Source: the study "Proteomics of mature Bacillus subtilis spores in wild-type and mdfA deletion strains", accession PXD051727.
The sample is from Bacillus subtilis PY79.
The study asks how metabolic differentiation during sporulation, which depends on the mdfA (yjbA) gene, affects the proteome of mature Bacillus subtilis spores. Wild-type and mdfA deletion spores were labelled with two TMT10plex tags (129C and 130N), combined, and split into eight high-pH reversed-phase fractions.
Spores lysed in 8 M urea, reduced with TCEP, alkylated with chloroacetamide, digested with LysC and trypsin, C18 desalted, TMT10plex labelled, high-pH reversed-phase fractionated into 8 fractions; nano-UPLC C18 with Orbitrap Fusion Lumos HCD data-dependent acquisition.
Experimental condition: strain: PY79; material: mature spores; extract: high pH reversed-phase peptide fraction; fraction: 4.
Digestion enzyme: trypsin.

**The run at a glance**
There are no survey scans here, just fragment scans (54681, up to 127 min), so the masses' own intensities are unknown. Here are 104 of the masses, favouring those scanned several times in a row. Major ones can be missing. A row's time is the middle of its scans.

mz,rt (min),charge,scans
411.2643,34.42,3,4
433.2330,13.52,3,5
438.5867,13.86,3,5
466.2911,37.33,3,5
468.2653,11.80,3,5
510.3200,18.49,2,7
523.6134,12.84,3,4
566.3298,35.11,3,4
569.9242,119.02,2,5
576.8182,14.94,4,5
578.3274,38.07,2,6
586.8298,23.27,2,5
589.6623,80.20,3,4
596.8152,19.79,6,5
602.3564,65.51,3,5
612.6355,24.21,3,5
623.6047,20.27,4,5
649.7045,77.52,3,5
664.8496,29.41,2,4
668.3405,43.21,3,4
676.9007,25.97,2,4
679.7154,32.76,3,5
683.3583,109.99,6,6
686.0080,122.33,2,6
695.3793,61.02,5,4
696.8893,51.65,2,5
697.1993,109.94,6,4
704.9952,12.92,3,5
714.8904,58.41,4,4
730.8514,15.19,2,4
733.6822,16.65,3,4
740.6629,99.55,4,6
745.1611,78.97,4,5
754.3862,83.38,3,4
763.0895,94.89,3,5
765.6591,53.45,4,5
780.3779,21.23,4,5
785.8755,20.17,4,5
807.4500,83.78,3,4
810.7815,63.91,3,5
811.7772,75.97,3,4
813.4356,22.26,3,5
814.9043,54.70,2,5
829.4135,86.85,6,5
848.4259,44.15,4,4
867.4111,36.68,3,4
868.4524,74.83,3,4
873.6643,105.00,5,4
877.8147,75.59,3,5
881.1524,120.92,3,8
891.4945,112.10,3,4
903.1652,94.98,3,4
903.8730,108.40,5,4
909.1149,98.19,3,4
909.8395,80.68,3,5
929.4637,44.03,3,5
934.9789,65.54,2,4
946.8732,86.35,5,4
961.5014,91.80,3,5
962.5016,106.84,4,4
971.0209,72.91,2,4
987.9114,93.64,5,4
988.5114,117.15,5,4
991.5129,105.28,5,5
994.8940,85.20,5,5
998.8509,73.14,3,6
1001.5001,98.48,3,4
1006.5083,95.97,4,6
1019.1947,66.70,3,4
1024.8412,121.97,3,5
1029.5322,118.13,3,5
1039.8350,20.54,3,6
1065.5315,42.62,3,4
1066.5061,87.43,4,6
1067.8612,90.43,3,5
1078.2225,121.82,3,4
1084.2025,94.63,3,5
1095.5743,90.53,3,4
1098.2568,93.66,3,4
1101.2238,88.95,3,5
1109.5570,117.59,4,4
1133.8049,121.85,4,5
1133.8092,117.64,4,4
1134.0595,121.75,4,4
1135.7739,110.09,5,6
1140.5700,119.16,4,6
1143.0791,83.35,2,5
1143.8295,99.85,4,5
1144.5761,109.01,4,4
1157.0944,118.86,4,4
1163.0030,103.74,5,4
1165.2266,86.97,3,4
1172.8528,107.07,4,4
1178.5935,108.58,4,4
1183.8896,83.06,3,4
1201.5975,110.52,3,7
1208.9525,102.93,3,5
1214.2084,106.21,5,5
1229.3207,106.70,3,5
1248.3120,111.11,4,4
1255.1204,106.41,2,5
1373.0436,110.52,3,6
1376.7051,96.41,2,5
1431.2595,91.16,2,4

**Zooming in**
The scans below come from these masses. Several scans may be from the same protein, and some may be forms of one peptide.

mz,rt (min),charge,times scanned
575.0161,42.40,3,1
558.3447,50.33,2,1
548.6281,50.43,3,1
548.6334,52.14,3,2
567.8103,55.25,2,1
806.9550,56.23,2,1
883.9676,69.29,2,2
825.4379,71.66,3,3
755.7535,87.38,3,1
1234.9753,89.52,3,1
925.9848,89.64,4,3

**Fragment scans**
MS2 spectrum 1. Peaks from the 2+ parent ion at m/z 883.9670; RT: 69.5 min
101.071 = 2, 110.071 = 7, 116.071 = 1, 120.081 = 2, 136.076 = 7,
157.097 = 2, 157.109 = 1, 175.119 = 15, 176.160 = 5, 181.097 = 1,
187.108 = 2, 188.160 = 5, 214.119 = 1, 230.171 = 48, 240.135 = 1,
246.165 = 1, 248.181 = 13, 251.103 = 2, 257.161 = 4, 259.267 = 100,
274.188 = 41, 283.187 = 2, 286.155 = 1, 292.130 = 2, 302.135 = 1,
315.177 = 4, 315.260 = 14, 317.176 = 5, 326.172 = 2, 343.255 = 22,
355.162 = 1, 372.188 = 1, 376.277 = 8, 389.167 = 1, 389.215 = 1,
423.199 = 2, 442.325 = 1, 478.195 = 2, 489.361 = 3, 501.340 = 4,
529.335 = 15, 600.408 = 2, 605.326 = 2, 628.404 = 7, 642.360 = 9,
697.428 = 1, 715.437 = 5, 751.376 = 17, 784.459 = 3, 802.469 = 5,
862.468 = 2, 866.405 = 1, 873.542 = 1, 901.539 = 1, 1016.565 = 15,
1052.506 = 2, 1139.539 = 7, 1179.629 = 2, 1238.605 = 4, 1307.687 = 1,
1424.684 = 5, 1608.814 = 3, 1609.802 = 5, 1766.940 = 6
Fragment annotation:
immonium Q 101.071
immonium Y 136.076
y(1)-H2O 157.109
y(1) 175.119
int VS 187.108
whole tag 230.171
y(2)-NH3 257.161
y(2) 274.188
int WV 286.155
int YQ 292.130
int SVD 302.135
a(1) 315.260
b(1) 343.255
y(3)-NH3 372.188
int SSVD 389.167
y(3) 389.215
int DYQA 478.195
a(2) 501.340
b(2) 529.335
a(3) 600.408
b(3) 628.404
b(4)-H2O 697.428
b(4) 715.437
y(6) 751.376
b(5)-H2O 784.459
b(5) 802.469
y(7) 866.405
a(6) 873.542
b(6) 901.539
b(7) 1016.565
y(9) 1052.506
y(10) 1139.539
b(8) 1179.629
y(11) 1238.605
b(9) 1307.687
y(12) 1424.684
p 1766.940
Candidate: [TMT6plex]-LWVSSVDYQADVR
Confidence in the match: high

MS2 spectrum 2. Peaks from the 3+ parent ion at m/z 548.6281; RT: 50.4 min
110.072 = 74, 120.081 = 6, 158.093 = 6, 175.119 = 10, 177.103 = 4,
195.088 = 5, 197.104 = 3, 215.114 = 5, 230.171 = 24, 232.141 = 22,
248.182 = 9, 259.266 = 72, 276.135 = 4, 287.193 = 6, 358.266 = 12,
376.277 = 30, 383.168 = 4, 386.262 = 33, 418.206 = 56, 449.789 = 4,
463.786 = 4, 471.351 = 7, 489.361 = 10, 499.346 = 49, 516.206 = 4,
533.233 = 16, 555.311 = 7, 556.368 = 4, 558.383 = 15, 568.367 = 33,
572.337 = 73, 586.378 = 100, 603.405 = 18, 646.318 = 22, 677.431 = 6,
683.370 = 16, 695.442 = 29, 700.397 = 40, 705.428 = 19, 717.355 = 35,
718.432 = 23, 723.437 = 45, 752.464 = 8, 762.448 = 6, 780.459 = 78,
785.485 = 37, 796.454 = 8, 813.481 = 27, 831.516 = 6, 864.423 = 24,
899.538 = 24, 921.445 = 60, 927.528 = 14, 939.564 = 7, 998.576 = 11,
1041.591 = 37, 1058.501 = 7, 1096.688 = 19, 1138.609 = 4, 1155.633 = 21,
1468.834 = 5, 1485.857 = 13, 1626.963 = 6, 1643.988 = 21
Fragment annotation:
immonium H 110.072
immonium F 120.081
y(1)-NH3 158.093
y(1) 175.119
int HG 195.088
y(2)-NH3 215.114
whole tag 230.171
y(2) 232.141
int GFA 276.135
b(1) 287.193
a(2) 358.266
b(2) 386.262
y(4) 418.206
a(3) 471.351
b(3) 499.346
y(5)-NH3 516.206
y(5) 533.233
a(4) 558.383
b(4)-H2O 568.367
b(4) 586.378
y(6) 646.318
a(5) 695.442
b(5)-H2O 705.428
y(7) 717.355
b(5) 723.437
a(6) 752.464
b(6)-H2O 762.448
b(6) 780.459
y(8) 864.423
a(7) 899.538
y(9) 921.445
b(7) 927.528
y(10) 1058.501
Candidate: [TMT6plex]-GVLSHGFALDGEGR
Confidence in the match: high
Probable co-eluting peptide: [TMT6plex]-RADQLIDNIK[TMT6plex], 3+, precursor 548.67. Ions: y(1) 376.277, y(2) 489.361, b(3) 572.337, y(3) 603.405, b(4) 700.397, y(4) 718.432, b(5) 813.481, y(5) 831.516, b(7) 1041.591, b(8) 1155.633

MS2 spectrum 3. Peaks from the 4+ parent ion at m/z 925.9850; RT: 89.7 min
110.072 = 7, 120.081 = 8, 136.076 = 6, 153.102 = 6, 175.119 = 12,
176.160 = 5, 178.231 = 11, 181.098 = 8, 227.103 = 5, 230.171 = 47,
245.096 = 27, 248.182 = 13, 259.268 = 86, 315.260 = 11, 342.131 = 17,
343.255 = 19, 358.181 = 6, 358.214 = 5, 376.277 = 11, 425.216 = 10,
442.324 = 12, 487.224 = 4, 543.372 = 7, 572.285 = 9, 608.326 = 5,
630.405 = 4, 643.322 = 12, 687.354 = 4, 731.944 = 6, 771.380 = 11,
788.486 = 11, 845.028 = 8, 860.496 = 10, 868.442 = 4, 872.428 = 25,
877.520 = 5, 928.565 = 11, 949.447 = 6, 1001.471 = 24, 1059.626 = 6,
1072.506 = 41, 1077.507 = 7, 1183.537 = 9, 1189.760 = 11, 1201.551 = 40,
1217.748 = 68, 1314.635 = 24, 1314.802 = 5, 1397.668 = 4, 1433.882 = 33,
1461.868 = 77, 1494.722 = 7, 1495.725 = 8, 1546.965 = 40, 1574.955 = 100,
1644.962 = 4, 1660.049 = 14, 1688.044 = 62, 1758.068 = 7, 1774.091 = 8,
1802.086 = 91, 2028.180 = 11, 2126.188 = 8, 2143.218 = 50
Fragment annotation:
immonium F 120.081
immonium Y 136.076
y(1) 175.119
int PE 227.103
whole tag 230.171
int PM[Oxidation] 245.096
a(1) 315.260
int PED 342.131
b(1) 343.255
int PM[Oxidation]I 358.181
int PFL 358.214
y(3) 425.216
b(2) 442.324
int PM[Oxidation]IE 487.224
b(3) 543.372
y(4) 572.285
b(4) 630.405
y(5) 643.322
y(6) 771.380
b(6) 860.496
y(7) 872.428
y(8) 1001.471
y(9) 1072.506
y(10)-H2O 1183.537
a(7) 1189.760
y(10) 1201.551
b(7) 1217.748
y(11) 1314.635
b(8) 1314.802
y(12)-CH4SO 1397.668
a(9) 1433.882
b(9) 1461.868
y(13)-CH4SO 1494.722
y(13)-CH4SO isotope 1495.725
a(10) 1546.965
b(10) 1574.955
a(11) 1660.049
b(11) 1688.044
a(12) 1774.091
b(12) 1802.086
b(14) 2028.180
b(15)-NH3 2126.188
b(15) 2143.218
Candidate: [TMT6plex]-IVTSTEK[TMT6plex]PFLINPEDPM[Oxidation]IEAETQAFSYR
Confidence in the match: high

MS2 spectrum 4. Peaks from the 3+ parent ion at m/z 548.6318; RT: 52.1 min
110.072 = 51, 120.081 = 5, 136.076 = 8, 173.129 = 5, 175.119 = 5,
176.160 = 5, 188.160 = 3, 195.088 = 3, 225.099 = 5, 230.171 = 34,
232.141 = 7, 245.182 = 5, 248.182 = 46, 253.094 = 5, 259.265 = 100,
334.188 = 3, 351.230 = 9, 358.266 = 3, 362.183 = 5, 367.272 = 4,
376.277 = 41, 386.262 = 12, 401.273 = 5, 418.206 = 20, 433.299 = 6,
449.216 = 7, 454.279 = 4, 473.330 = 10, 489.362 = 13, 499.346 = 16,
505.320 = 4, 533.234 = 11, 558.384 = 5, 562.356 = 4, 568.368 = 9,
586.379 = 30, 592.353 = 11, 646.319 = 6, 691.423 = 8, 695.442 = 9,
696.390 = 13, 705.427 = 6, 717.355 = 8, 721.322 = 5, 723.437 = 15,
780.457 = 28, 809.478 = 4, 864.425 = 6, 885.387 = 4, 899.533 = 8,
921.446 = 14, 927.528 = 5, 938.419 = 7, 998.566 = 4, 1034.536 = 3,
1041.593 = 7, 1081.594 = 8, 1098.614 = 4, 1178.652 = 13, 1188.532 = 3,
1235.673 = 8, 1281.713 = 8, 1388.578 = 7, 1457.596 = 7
Same precursor as scan 2, but 2 min later. The peaks in common include scan 2's y(1), y(2), y(4), y(5), y(6), y(7), y(8) and y(9).
Fragment annotation:
immonium H 110.072
immonium F 120.081
y(1) 175.119
whole tag 230.171
y(2) 232.141
a(2) 358.266
b(2) 386.262
y(4) 418.206
b(3) 499.346
y(5) 533.234
a(4) 558.384
b(4)-H2O 568.368
b(4) 586.379
y(6) 646.319
a(5) 695.442
b(5)-H2O 705.427
y(7) 717.355
b(5) 723.437
b(6) 780.457
y(8) 864.425
a(7) 899.533
y(9) 921.446
b(7) 927.528
b(8) 998.566
Candidate: [TMT6plex]-GVLSHGFALDGEGR
Confidence in the match: fairly high

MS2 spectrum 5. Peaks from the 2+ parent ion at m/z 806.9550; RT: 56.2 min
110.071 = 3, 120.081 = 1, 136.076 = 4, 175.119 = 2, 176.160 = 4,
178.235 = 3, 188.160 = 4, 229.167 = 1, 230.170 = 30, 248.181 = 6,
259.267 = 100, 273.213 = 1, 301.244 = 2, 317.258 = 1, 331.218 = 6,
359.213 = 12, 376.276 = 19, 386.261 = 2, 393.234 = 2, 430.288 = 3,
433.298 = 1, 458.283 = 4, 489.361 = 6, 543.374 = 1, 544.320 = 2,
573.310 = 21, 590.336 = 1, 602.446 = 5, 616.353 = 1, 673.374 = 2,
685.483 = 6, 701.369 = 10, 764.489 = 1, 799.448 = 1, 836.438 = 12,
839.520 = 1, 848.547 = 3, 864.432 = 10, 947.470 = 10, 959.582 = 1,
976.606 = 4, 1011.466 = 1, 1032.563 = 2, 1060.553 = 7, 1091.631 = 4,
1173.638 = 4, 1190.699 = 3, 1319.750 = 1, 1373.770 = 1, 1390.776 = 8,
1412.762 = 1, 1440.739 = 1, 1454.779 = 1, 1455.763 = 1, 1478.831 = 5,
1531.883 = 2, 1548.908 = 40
Fragment annotation:
immonium Y 136.076
whole tag 230.170
a(1) 331.218
b(1) 359.213
y(1) 376.276
a(2) 430.288
b(2) 458.283
y(2) 489.361
b(3) 573.310
y(3) 602.446
a(4) 673.374
y(4)-CH4SO 685.483
b(4) 701.369
a(5) 836.438
y(5)-CH4SO 848.547
b(5) 864.432
b(6)-CH4SO 947.470
y(6)-CH4SO 976.606
b(6) 1011.466
b(7)-CH4SO 1060.553
y(7)-CH4SO 1091.631
b(8)-CH4SO 1173.638
y(8)-CH4SO 1190.699
Candidate: [TMT6plex]-EVDQYM[Oxidation]LIK[TMT6plex]
Confidence in the match: high

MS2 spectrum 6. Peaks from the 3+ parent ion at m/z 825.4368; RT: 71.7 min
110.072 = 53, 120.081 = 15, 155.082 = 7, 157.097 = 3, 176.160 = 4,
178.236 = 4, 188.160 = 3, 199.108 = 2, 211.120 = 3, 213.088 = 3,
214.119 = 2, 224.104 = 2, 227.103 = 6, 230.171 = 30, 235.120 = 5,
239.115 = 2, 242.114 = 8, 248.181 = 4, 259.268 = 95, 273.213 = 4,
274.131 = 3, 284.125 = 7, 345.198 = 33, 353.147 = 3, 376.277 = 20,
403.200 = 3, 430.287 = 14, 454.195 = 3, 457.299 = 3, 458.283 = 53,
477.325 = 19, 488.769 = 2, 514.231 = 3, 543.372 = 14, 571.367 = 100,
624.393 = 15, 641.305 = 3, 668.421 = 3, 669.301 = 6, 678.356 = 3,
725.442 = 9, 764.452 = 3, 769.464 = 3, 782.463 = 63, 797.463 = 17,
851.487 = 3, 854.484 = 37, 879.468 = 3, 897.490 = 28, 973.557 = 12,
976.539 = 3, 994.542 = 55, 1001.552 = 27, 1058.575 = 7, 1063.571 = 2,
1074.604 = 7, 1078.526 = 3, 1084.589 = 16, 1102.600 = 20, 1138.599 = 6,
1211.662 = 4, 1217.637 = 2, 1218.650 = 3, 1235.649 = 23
Fragment annotation:
immonium H 110.072
immonium F 120.081
int PG 155.082
int PE-CO 199.108
int TH-CO 211.120
int PN[Deamidated] 213.088
int PGS-H2O 224.104
int PE 227.103
whole tag 230.171
int HP 235.120
int TH 239.115
int PGS 242.114
int PEG 284.125
b(1) 345.198
y(1) 376.277
a(2) 430.287
int PGSPN[Deamidated] 454.195
b(2) 458.283
y(2) 477.325
y(7)-H2O^2+ 488.769
a(3) 543.372
b(3) 571.367
y(3) 624.393
b(4) 668.421
int PEGFTH 669.301
y(4) 725.442
y(5)-H2O 764.452
a(5) 769.464
y(5) 782.463
b(5) 797.463
b(6) 854.484
y(6) 897.490
a(7) 973.557
y(7)-H2O 976.539
y(7) 994.542
b(7) 1001.552
y(8)-H2O 1063.571
a(8) 1074.604
b(8)-H2O 1084.589
b(8) 1102.600
y(9) 1138.599
y(10)-H2O 1217.637
y(10)-H2O isotope 1218.650
y(10) 1235.649
Candidate: [TMT6plex]-DLLPEGFTHPGSPN[Deamidated]GTFTK[TMT6plex]
Confidence in the match: high

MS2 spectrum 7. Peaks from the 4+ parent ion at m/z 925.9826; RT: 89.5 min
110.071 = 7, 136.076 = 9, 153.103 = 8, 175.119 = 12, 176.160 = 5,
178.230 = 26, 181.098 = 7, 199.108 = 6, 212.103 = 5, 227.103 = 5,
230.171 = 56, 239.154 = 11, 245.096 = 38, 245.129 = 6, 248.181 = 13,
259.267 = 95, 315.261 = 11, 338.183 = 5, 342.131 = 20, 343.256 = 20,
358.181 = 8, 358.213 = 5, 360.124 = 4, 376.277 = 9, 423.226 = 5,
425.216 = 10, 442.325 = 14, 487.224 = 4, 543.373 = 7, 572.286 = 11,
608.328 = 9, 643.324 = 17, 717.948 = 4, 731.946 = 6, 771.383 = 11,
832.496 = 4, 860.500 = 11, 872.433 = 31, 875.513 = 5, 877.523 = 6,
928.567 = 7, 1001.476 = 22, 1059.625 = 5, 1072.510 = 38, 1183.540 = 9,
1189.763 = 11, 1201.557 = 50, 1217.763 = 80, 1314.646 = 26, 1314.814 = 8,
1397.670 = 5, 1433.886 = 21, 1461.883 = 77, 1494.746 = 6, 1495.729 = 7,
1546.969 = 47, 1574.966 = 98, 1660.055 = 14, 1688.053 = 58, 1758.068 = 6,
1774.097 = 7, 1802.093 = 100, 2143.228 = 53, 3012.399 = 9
Same precursor as scan 3 and at about the same time. The peaks in common include scan 3's y(4), y(5), y(6), y(7), y(8), y(9), y(10) and y(11).
Fragment annotation:
immonium Y 136.076
y(1) 175.119
int PE-CO 199.108
int NP 212.103
int PE 227.103
whole tag 230.171
int PM[Oxidation] 245.096
int PF 245.129
a(1) 315.261
y(2) 338.183
int PED 342.131
b(1) 343.256
int PM[Oxidation]I 358.181
int PFL 358.213
int DPM[Oxidation] 360.124
y(3) 425.216
b(2) 442.325
int PM[Oxidation]IE 487.224
b(3) 543.373
y(4) 572.286
y(5) 643.324
y(6) 771.383
b(6) 860.500
y(7) 872.433
y(8) 1001.476
y(9) 1072.510
y(10)-H2O 1183.540
a(7) 1189.763
y(10) 1201.557
b(7) 1217.763
y(11) 1314.646
b(8) 1314.814
y(12)-CH4SO 1397.670
a(9) 1433.886
b(9) 1461.883
a(10) 1546.969
b(10) 1574.966
a(11) 1660.055
b(11) 1688.053
a(12) 1774.097
b(12) 1802.093
b(15) 2143.228
Candidate: [TMT6plex]-IVTSTEK[TMT6plex]PFLINPEDPM[Oxidation]IEAETQAFSYR
Confidence in the match: high

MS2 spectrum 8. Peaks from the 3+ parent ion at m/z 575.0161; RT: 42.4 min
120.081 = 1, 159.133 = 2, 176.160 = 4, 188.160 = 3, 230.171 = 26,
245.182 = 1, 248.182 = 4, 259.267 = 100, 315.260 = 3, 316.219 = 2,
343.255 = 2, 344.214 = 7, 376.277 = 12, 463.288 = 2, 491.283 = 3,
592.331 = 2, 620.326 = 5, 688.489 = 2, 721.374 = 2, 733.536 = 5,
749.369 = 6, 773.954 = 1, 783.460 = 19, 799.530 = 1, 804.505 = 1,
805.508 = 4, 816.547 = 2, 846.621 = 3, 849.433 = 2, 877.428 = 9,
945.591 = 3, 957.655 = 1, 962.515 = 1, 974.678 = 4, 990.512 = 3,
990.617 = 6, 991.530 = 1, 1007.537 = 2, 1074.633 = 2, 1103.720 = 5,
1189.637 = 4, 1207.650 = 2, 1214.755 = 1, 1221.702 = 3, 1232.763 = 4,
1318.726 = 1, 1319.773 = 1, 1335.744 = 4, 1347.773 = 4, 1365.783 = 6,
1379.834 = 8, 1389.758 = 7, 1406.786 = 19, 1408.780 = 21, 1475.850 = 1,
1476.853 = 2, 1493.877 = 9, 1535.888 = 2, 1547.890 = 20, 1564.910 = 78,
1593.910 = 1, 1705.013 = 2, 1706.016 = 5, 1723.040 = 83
Fragment annotation:
immonium F 120.081
whole tag 230.171
a(1) 316.219
b(1) 344.214
y(1) 376.277
a(2) 463.288
b(2) 491.283
a(3) 592.331
b(3) 620.326
a(4) 721.374
y(2) 733.536
b(4) 749.369
y(3) 846.621
a(5) 849.433
b(5) 877.428
y(4)-NH3 957.655
a(6) 962.515
y(4) 974.678
b(6) 990.512
y(5) 1103.720
y(6)-H2O 1214.755
y(6) 1232.763
a(7) 1319.773
b(7) 1347.773
y(7) 1379.834
p 1723.040
Candidate: [TMT6plex]-NFEEQIK[TMT6plex]K[TMT6plex]
Confidence in the match: high

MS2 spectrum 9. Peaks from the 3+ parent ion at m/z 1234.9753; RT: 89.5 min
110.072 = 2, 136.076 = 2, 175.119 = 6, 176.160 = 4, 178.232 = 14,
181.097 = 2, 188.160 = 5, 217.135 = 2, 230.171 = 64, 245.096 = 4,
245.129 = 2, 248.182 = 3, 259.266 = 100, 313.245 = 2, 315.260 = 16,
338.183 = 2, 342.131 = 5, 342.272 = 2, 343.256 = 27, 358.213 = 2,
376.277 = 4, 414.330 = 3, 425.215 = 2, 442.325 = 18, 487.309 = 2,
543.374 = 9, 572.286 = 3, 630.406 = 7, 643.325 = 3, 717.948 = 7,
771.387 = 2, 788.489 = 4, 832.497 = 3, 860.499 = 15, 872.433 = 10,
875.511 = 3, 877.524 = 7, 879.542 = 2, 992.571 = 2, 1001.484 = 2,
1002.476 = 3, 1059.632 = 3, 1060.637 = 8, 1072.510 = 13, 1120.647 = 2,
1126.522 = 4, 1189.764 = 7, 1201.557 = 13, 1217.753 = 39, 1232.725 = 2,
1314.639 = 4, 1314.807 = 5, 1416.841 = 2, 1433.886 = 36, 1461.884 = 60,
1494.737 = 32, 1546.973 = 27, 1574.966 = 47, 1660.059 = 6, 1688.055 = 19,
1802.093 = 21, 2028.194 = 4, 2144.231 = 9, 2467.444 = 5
Fragment annotation:
immonium Y 136.076
y(1) 175.119
int PF-CO 217.135
whole tag 230.171
int PM[Oxidation] 245.096
int PF 245.129
a(1) 315.260
y(2) 338.183
int PED 342.131
b(1) 343.256
int PFL 358.213
a(2) 414.330
y(3) 425.215
b(2) 442.325
int EK[TMT6plex] 487.309
b(3) 543.374
y(4) 572.286
b(4) 630.406
y(5) 643.325
y(6) 771.387
b(6) 860.499
y(7) 872.433
y(8) 1001.484
y(9) 1072.510
b(16)^2+ 1120.647
a(7) 1189.764
y(10) 1201.557
b(7) 1217.753
y(11) 1314.639
b(8) 1314.807
a(9) 1433.886
b(9) 1461.884
y(13)-CH4SO 1494.737
a(10) 1546.973
b(10) 1574.966
a(11) 1660.059
b(11) 1688.055
b(12) 1802.093
b(14) 2028.194
Candidate: [TMT6plex]-IVTSTEK[TMT6plex]PFLINPEDPM[Oxidation]IEAETQAFSYR at M+2
Confidence in the match: high

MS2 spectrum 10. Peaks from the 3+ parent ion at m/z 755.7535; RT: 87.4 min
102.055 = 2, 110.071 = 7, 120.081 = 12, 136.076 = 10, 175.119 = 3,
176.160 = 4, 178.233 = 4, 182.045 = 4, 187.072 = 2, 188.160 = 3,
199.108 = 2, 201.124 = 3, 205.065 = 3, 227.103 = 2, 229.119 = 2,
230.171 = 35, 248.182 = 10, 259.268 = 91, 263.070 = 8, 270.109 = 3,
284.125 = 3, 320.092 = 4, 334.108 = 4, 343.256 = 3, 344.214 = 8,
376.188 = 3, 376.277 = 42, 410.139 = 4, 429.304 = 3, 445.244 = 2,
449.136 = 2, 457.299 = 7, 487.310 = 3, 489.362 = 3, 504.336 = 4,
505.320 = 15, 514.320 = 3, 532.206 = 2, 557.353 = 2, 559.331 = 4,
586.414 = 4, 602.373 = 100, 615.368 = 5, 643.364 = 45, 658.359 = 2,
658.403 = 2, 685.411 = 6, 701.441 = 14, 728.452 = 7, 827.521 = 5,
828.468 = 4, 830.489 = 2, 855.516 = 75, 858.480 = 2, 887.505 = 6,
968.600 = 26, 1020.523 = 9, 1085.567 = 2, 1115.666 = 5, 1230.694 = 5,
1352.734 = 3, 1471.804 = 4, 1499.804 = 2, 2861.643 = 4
Fragment annotation:
immonium E 102.055
immonium F 120.081
int GE 187.072
int PE-CO 199.108
int EV-CO 201.124
int M[Oxidation]G 205.065
int PE 227.103
int EV 229.119
whole tag 230.171
int DM[Oxidation] 263.070
int DM[Oxidation]G 320.092
int M[Oxidation]GE 334.108
b(1) 344.214
int IFD 376.188
y(1) 376.277
int FDM[Oxidation] 410.139
a(2) 429.304
int DM[Oxidation]GE 449.136
b(2) 457.299
y(2)-H2O 487.310
y(2) 505.320
b(3) 514.320
y(3) 602.373
a(4) 615.368
b(4) 643.364
y(4) 701.441
a(6) 827.521
y(5) 830.489
b(6) 855.516
y(6) 887.505
b(7) 968.600
y(8)-CH4SO 1085.567
b(8) 1115.666
b(9) 1230.694
b(12)-CH4SO 1499.804
Candidate: [TMT6plex]-NIGELVIFDM[Oxidation]GEVPEK[TMT6plex] at M+1
Confidence in the match: fairly high

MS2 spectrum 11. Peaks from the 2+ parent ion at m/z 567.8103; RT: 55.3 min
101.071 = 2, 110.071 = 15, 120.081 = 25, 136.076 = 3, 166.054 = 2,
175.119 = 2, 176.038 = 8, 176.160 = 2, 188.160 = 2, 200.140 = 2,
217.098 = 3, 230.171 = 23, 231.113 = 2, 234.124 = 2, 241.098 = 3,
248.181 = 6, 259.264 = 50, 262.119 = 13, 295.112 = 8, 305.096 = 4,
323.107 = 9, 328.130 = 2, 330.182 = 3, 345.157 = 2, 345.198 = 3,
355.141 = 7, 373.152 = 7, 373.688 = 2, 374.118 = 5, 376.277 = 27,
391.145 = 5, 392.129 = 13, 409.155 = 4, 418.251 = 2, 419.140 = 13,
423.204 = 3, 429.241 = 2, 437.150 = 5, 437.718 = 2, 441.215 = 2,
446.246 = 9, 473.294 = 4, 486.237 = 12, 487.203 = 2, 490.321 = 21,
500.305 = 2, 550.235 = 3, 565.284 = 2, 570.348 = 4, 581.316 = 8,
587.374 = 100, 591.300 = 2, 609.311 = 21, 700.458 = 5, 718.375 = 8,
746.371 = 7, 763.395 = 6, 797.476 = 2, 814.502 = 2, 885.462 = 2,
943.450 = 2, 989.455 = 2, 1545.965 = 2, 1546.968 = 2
Fragment annotation:
immonium F 120.081
whole tag 230.171
y(1) 376.277
y(2)-NH3 473.294
y(2) 490.321
y(3)-NH3 570.348
y(3) 587.374
y(4) 700.458
y(5)-NH3 797.476
y(5) 814.502
Candidate: [Acetyl]-MFNLPNK[TMT6plex]
Confidence in the match: fairly high

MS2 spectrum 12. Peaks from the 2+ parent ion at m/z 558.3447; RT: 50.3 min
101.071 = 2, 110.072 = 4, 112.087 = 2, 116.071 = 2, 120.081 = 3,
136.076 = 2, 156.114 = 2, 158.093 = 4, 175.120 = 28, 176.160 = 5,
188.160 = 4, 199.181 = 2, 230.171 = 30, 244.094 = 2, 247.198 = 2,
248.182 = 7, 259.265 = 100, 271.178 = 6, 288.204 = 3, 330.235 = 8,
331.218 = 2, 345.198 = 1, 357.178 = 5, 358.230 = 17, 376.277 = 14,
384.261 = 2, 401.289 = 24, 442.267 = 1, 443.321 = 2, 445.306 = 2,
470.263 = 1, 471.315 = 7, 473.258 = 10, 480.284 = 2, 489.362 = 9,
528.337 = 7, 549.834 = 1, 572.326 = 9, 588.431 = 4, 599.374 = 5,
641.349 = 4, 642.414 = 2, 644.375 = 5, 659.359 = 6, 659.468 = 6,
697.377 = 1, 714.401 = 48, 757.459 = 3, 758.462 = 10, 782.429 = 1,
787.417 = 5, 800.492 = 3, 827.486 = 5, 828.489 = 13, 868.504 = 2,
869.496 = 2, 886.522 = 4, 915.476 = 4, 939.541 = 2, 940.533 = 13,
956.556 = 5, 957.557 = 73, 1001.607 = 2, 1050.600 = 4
Fragment annotation:
immonium Q 101.071
immonium R-NH3 112.087
y(1)-NH3 158.093
y(1) 175.120
whole tag 230.171
int GAD 244.094
y(2)-NH3 271.178
y(2) 288.204
a(1) 330.235
int LGAD 357.178
b(1) 358.230
y(3)-NH3 384.261
y(3) 401.289
a(2) 443.321
b(2) 471.315
b(3) 528.337
b(4) 599.374
y(6) 644.375
b(5)-NH3 697.377
b(5) 714.401
y(7) 757.459
y(7) isotope 758.462
b(6) 827.486
b(6) isotope 828.489
Candidate: [TMT6plex]-QLGADILR at M+1
Confidence in the match: high

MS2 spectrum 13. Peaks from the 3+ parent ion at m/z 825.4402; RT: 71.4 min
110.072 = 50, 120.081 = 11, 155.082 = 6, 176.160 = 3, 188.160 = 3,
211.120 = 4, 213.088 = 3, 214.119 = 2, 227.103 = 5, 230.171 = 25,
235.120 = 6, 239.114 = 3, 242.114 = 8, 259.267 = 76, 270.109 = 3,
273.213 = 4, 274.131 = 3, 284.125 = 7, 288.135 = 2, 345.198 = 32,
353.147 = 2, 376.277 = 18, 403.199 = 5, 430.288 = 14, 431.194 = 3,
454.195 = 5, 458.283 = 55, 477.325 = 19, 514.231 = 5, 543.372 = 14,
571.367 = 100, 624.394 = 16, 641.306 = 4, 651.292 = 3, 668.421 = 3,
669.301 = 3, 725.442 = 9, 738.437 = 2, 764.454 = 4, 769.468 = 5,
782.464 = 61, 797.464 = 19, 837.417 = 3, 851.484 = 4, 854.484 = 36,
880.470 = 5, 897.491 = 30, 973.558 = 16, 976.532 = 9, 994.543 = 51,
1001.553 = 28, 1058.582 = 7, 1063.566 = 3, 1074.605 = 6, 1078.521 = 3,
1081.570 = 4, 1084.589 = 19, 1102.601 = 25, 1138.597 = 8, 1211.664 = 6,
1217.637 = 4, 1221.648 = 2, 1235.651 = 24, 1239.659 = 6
Same precursor as scan 6 and at about the same time. The peaks in common include that scan's y(2), y(3), y(4), y(5), y(6), y(7), y(9) and y(10).
Fragment annotation:
immonium H 110.072
immonium F 120.081
int PG 155.082
int TH-CO 211.120
int PN[Deamidated] 213.088
int PE 227.103
whole tag 230.171
int HP 235.120
int TH 239.114
int PGS 242.114
int PN[Deamidated]G 270.109
int PEG 284.125
b(1) 345.198
y(1) 376.277
a(2) 430.288
int PEGF 431.194
int PGSPN[Deamidated] 454.195
b(2) 458.283
y(2) 477.325
a(3) 543.372
b(3) 571.367
y(3) 624.394
b(4) 668.421
int PEGFTH 669.301
y(4) 725.442
y(5)-H2O 764.454
a(5) 769.468
y(5) 782.464
b(5) 797.464
b(6) 854.484
y(6)-NH3 880.470
y(6) 897.491
a(7) 973.558
y(7)-H2O 976.532
y(7) 994.543
b(7) 1001.553
y(8)-H2O 1063.566
a(8) 1074.605
y(8) 1081.570
b(8)-H2O 1084.589
b(8) 1102.601
y(9) 1138.597
a(9) 1211.664
y(10)-H2O 1217.637
b(9)-H2O 1221.648
y(10) 1235.651
b(9) 1239.659
Candidate: [TMT6plex]-DLLPEGFTHPGSPN[Deamidated]GTFTK[TMT6plex]
Confidence in the match: high

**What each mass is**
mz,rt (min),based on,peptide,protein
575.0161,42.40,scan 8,[TMT6plex]-NFEEQIK[TMT6plex]K[TMT6plex],ywrJ
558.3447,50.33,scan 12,[TMT6plex]-QLGADILR at M+1,ileS
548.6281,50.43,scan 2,[TMT6plex]-GVLSHGFALDGEGR,ileS
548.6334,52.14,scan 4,[TMT6plex]-GVLSHGFALDGEGR,ileS
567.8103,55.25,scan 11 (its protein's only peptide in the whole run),[Acetyl]-MFNLPNK[TMT6plex],pgsA (rests on one peptide)
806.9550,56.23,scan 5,[TMT6plex]-EVDQYM[Oxidation]LIK[TMT6plex],ileS
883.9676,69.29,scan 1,[TMT6plex]-LWVSSVDYQADVR,ileS
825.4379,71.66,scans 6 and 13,[TMT6plex]-DLLPEGFTHPGSPN[Deamidated]GTFTK[TMT6plex],ileS
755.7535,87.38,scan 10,[TMT6plex]-NIGELVIFDM[Oxidation]GEVPEK[TMT6plex] at M+1,ywrJ
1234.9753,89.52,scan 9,[TMT6plex]-IVTSTEK[TMT6plex]PFLINPEDPM[Oxidation]IEAETQAFSYR at M+2,ywrJ
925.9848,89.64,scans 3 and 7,[TMT6plex]-IVTSTEK[TMT6plex]PFLINPEDPM[Oxidation]IEAETQAFSYR,ywrJ

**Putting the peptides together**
- Scans 1, 2, 4, 5, 6, 12 and 13: 5 peptides of Isoleucine--tRNA ligase (ileS, Q45477). These scans cover residues 501-519, 580-593, 611-631 and 675-683 of its 921 residues.
- Scans 3, 7, 8, 9 and 10: 3 peptides of Uncharacterized protein YwrJ (ywrJ, O05223). These scans cover residues 58-85 and 167-190 of its 225 residues.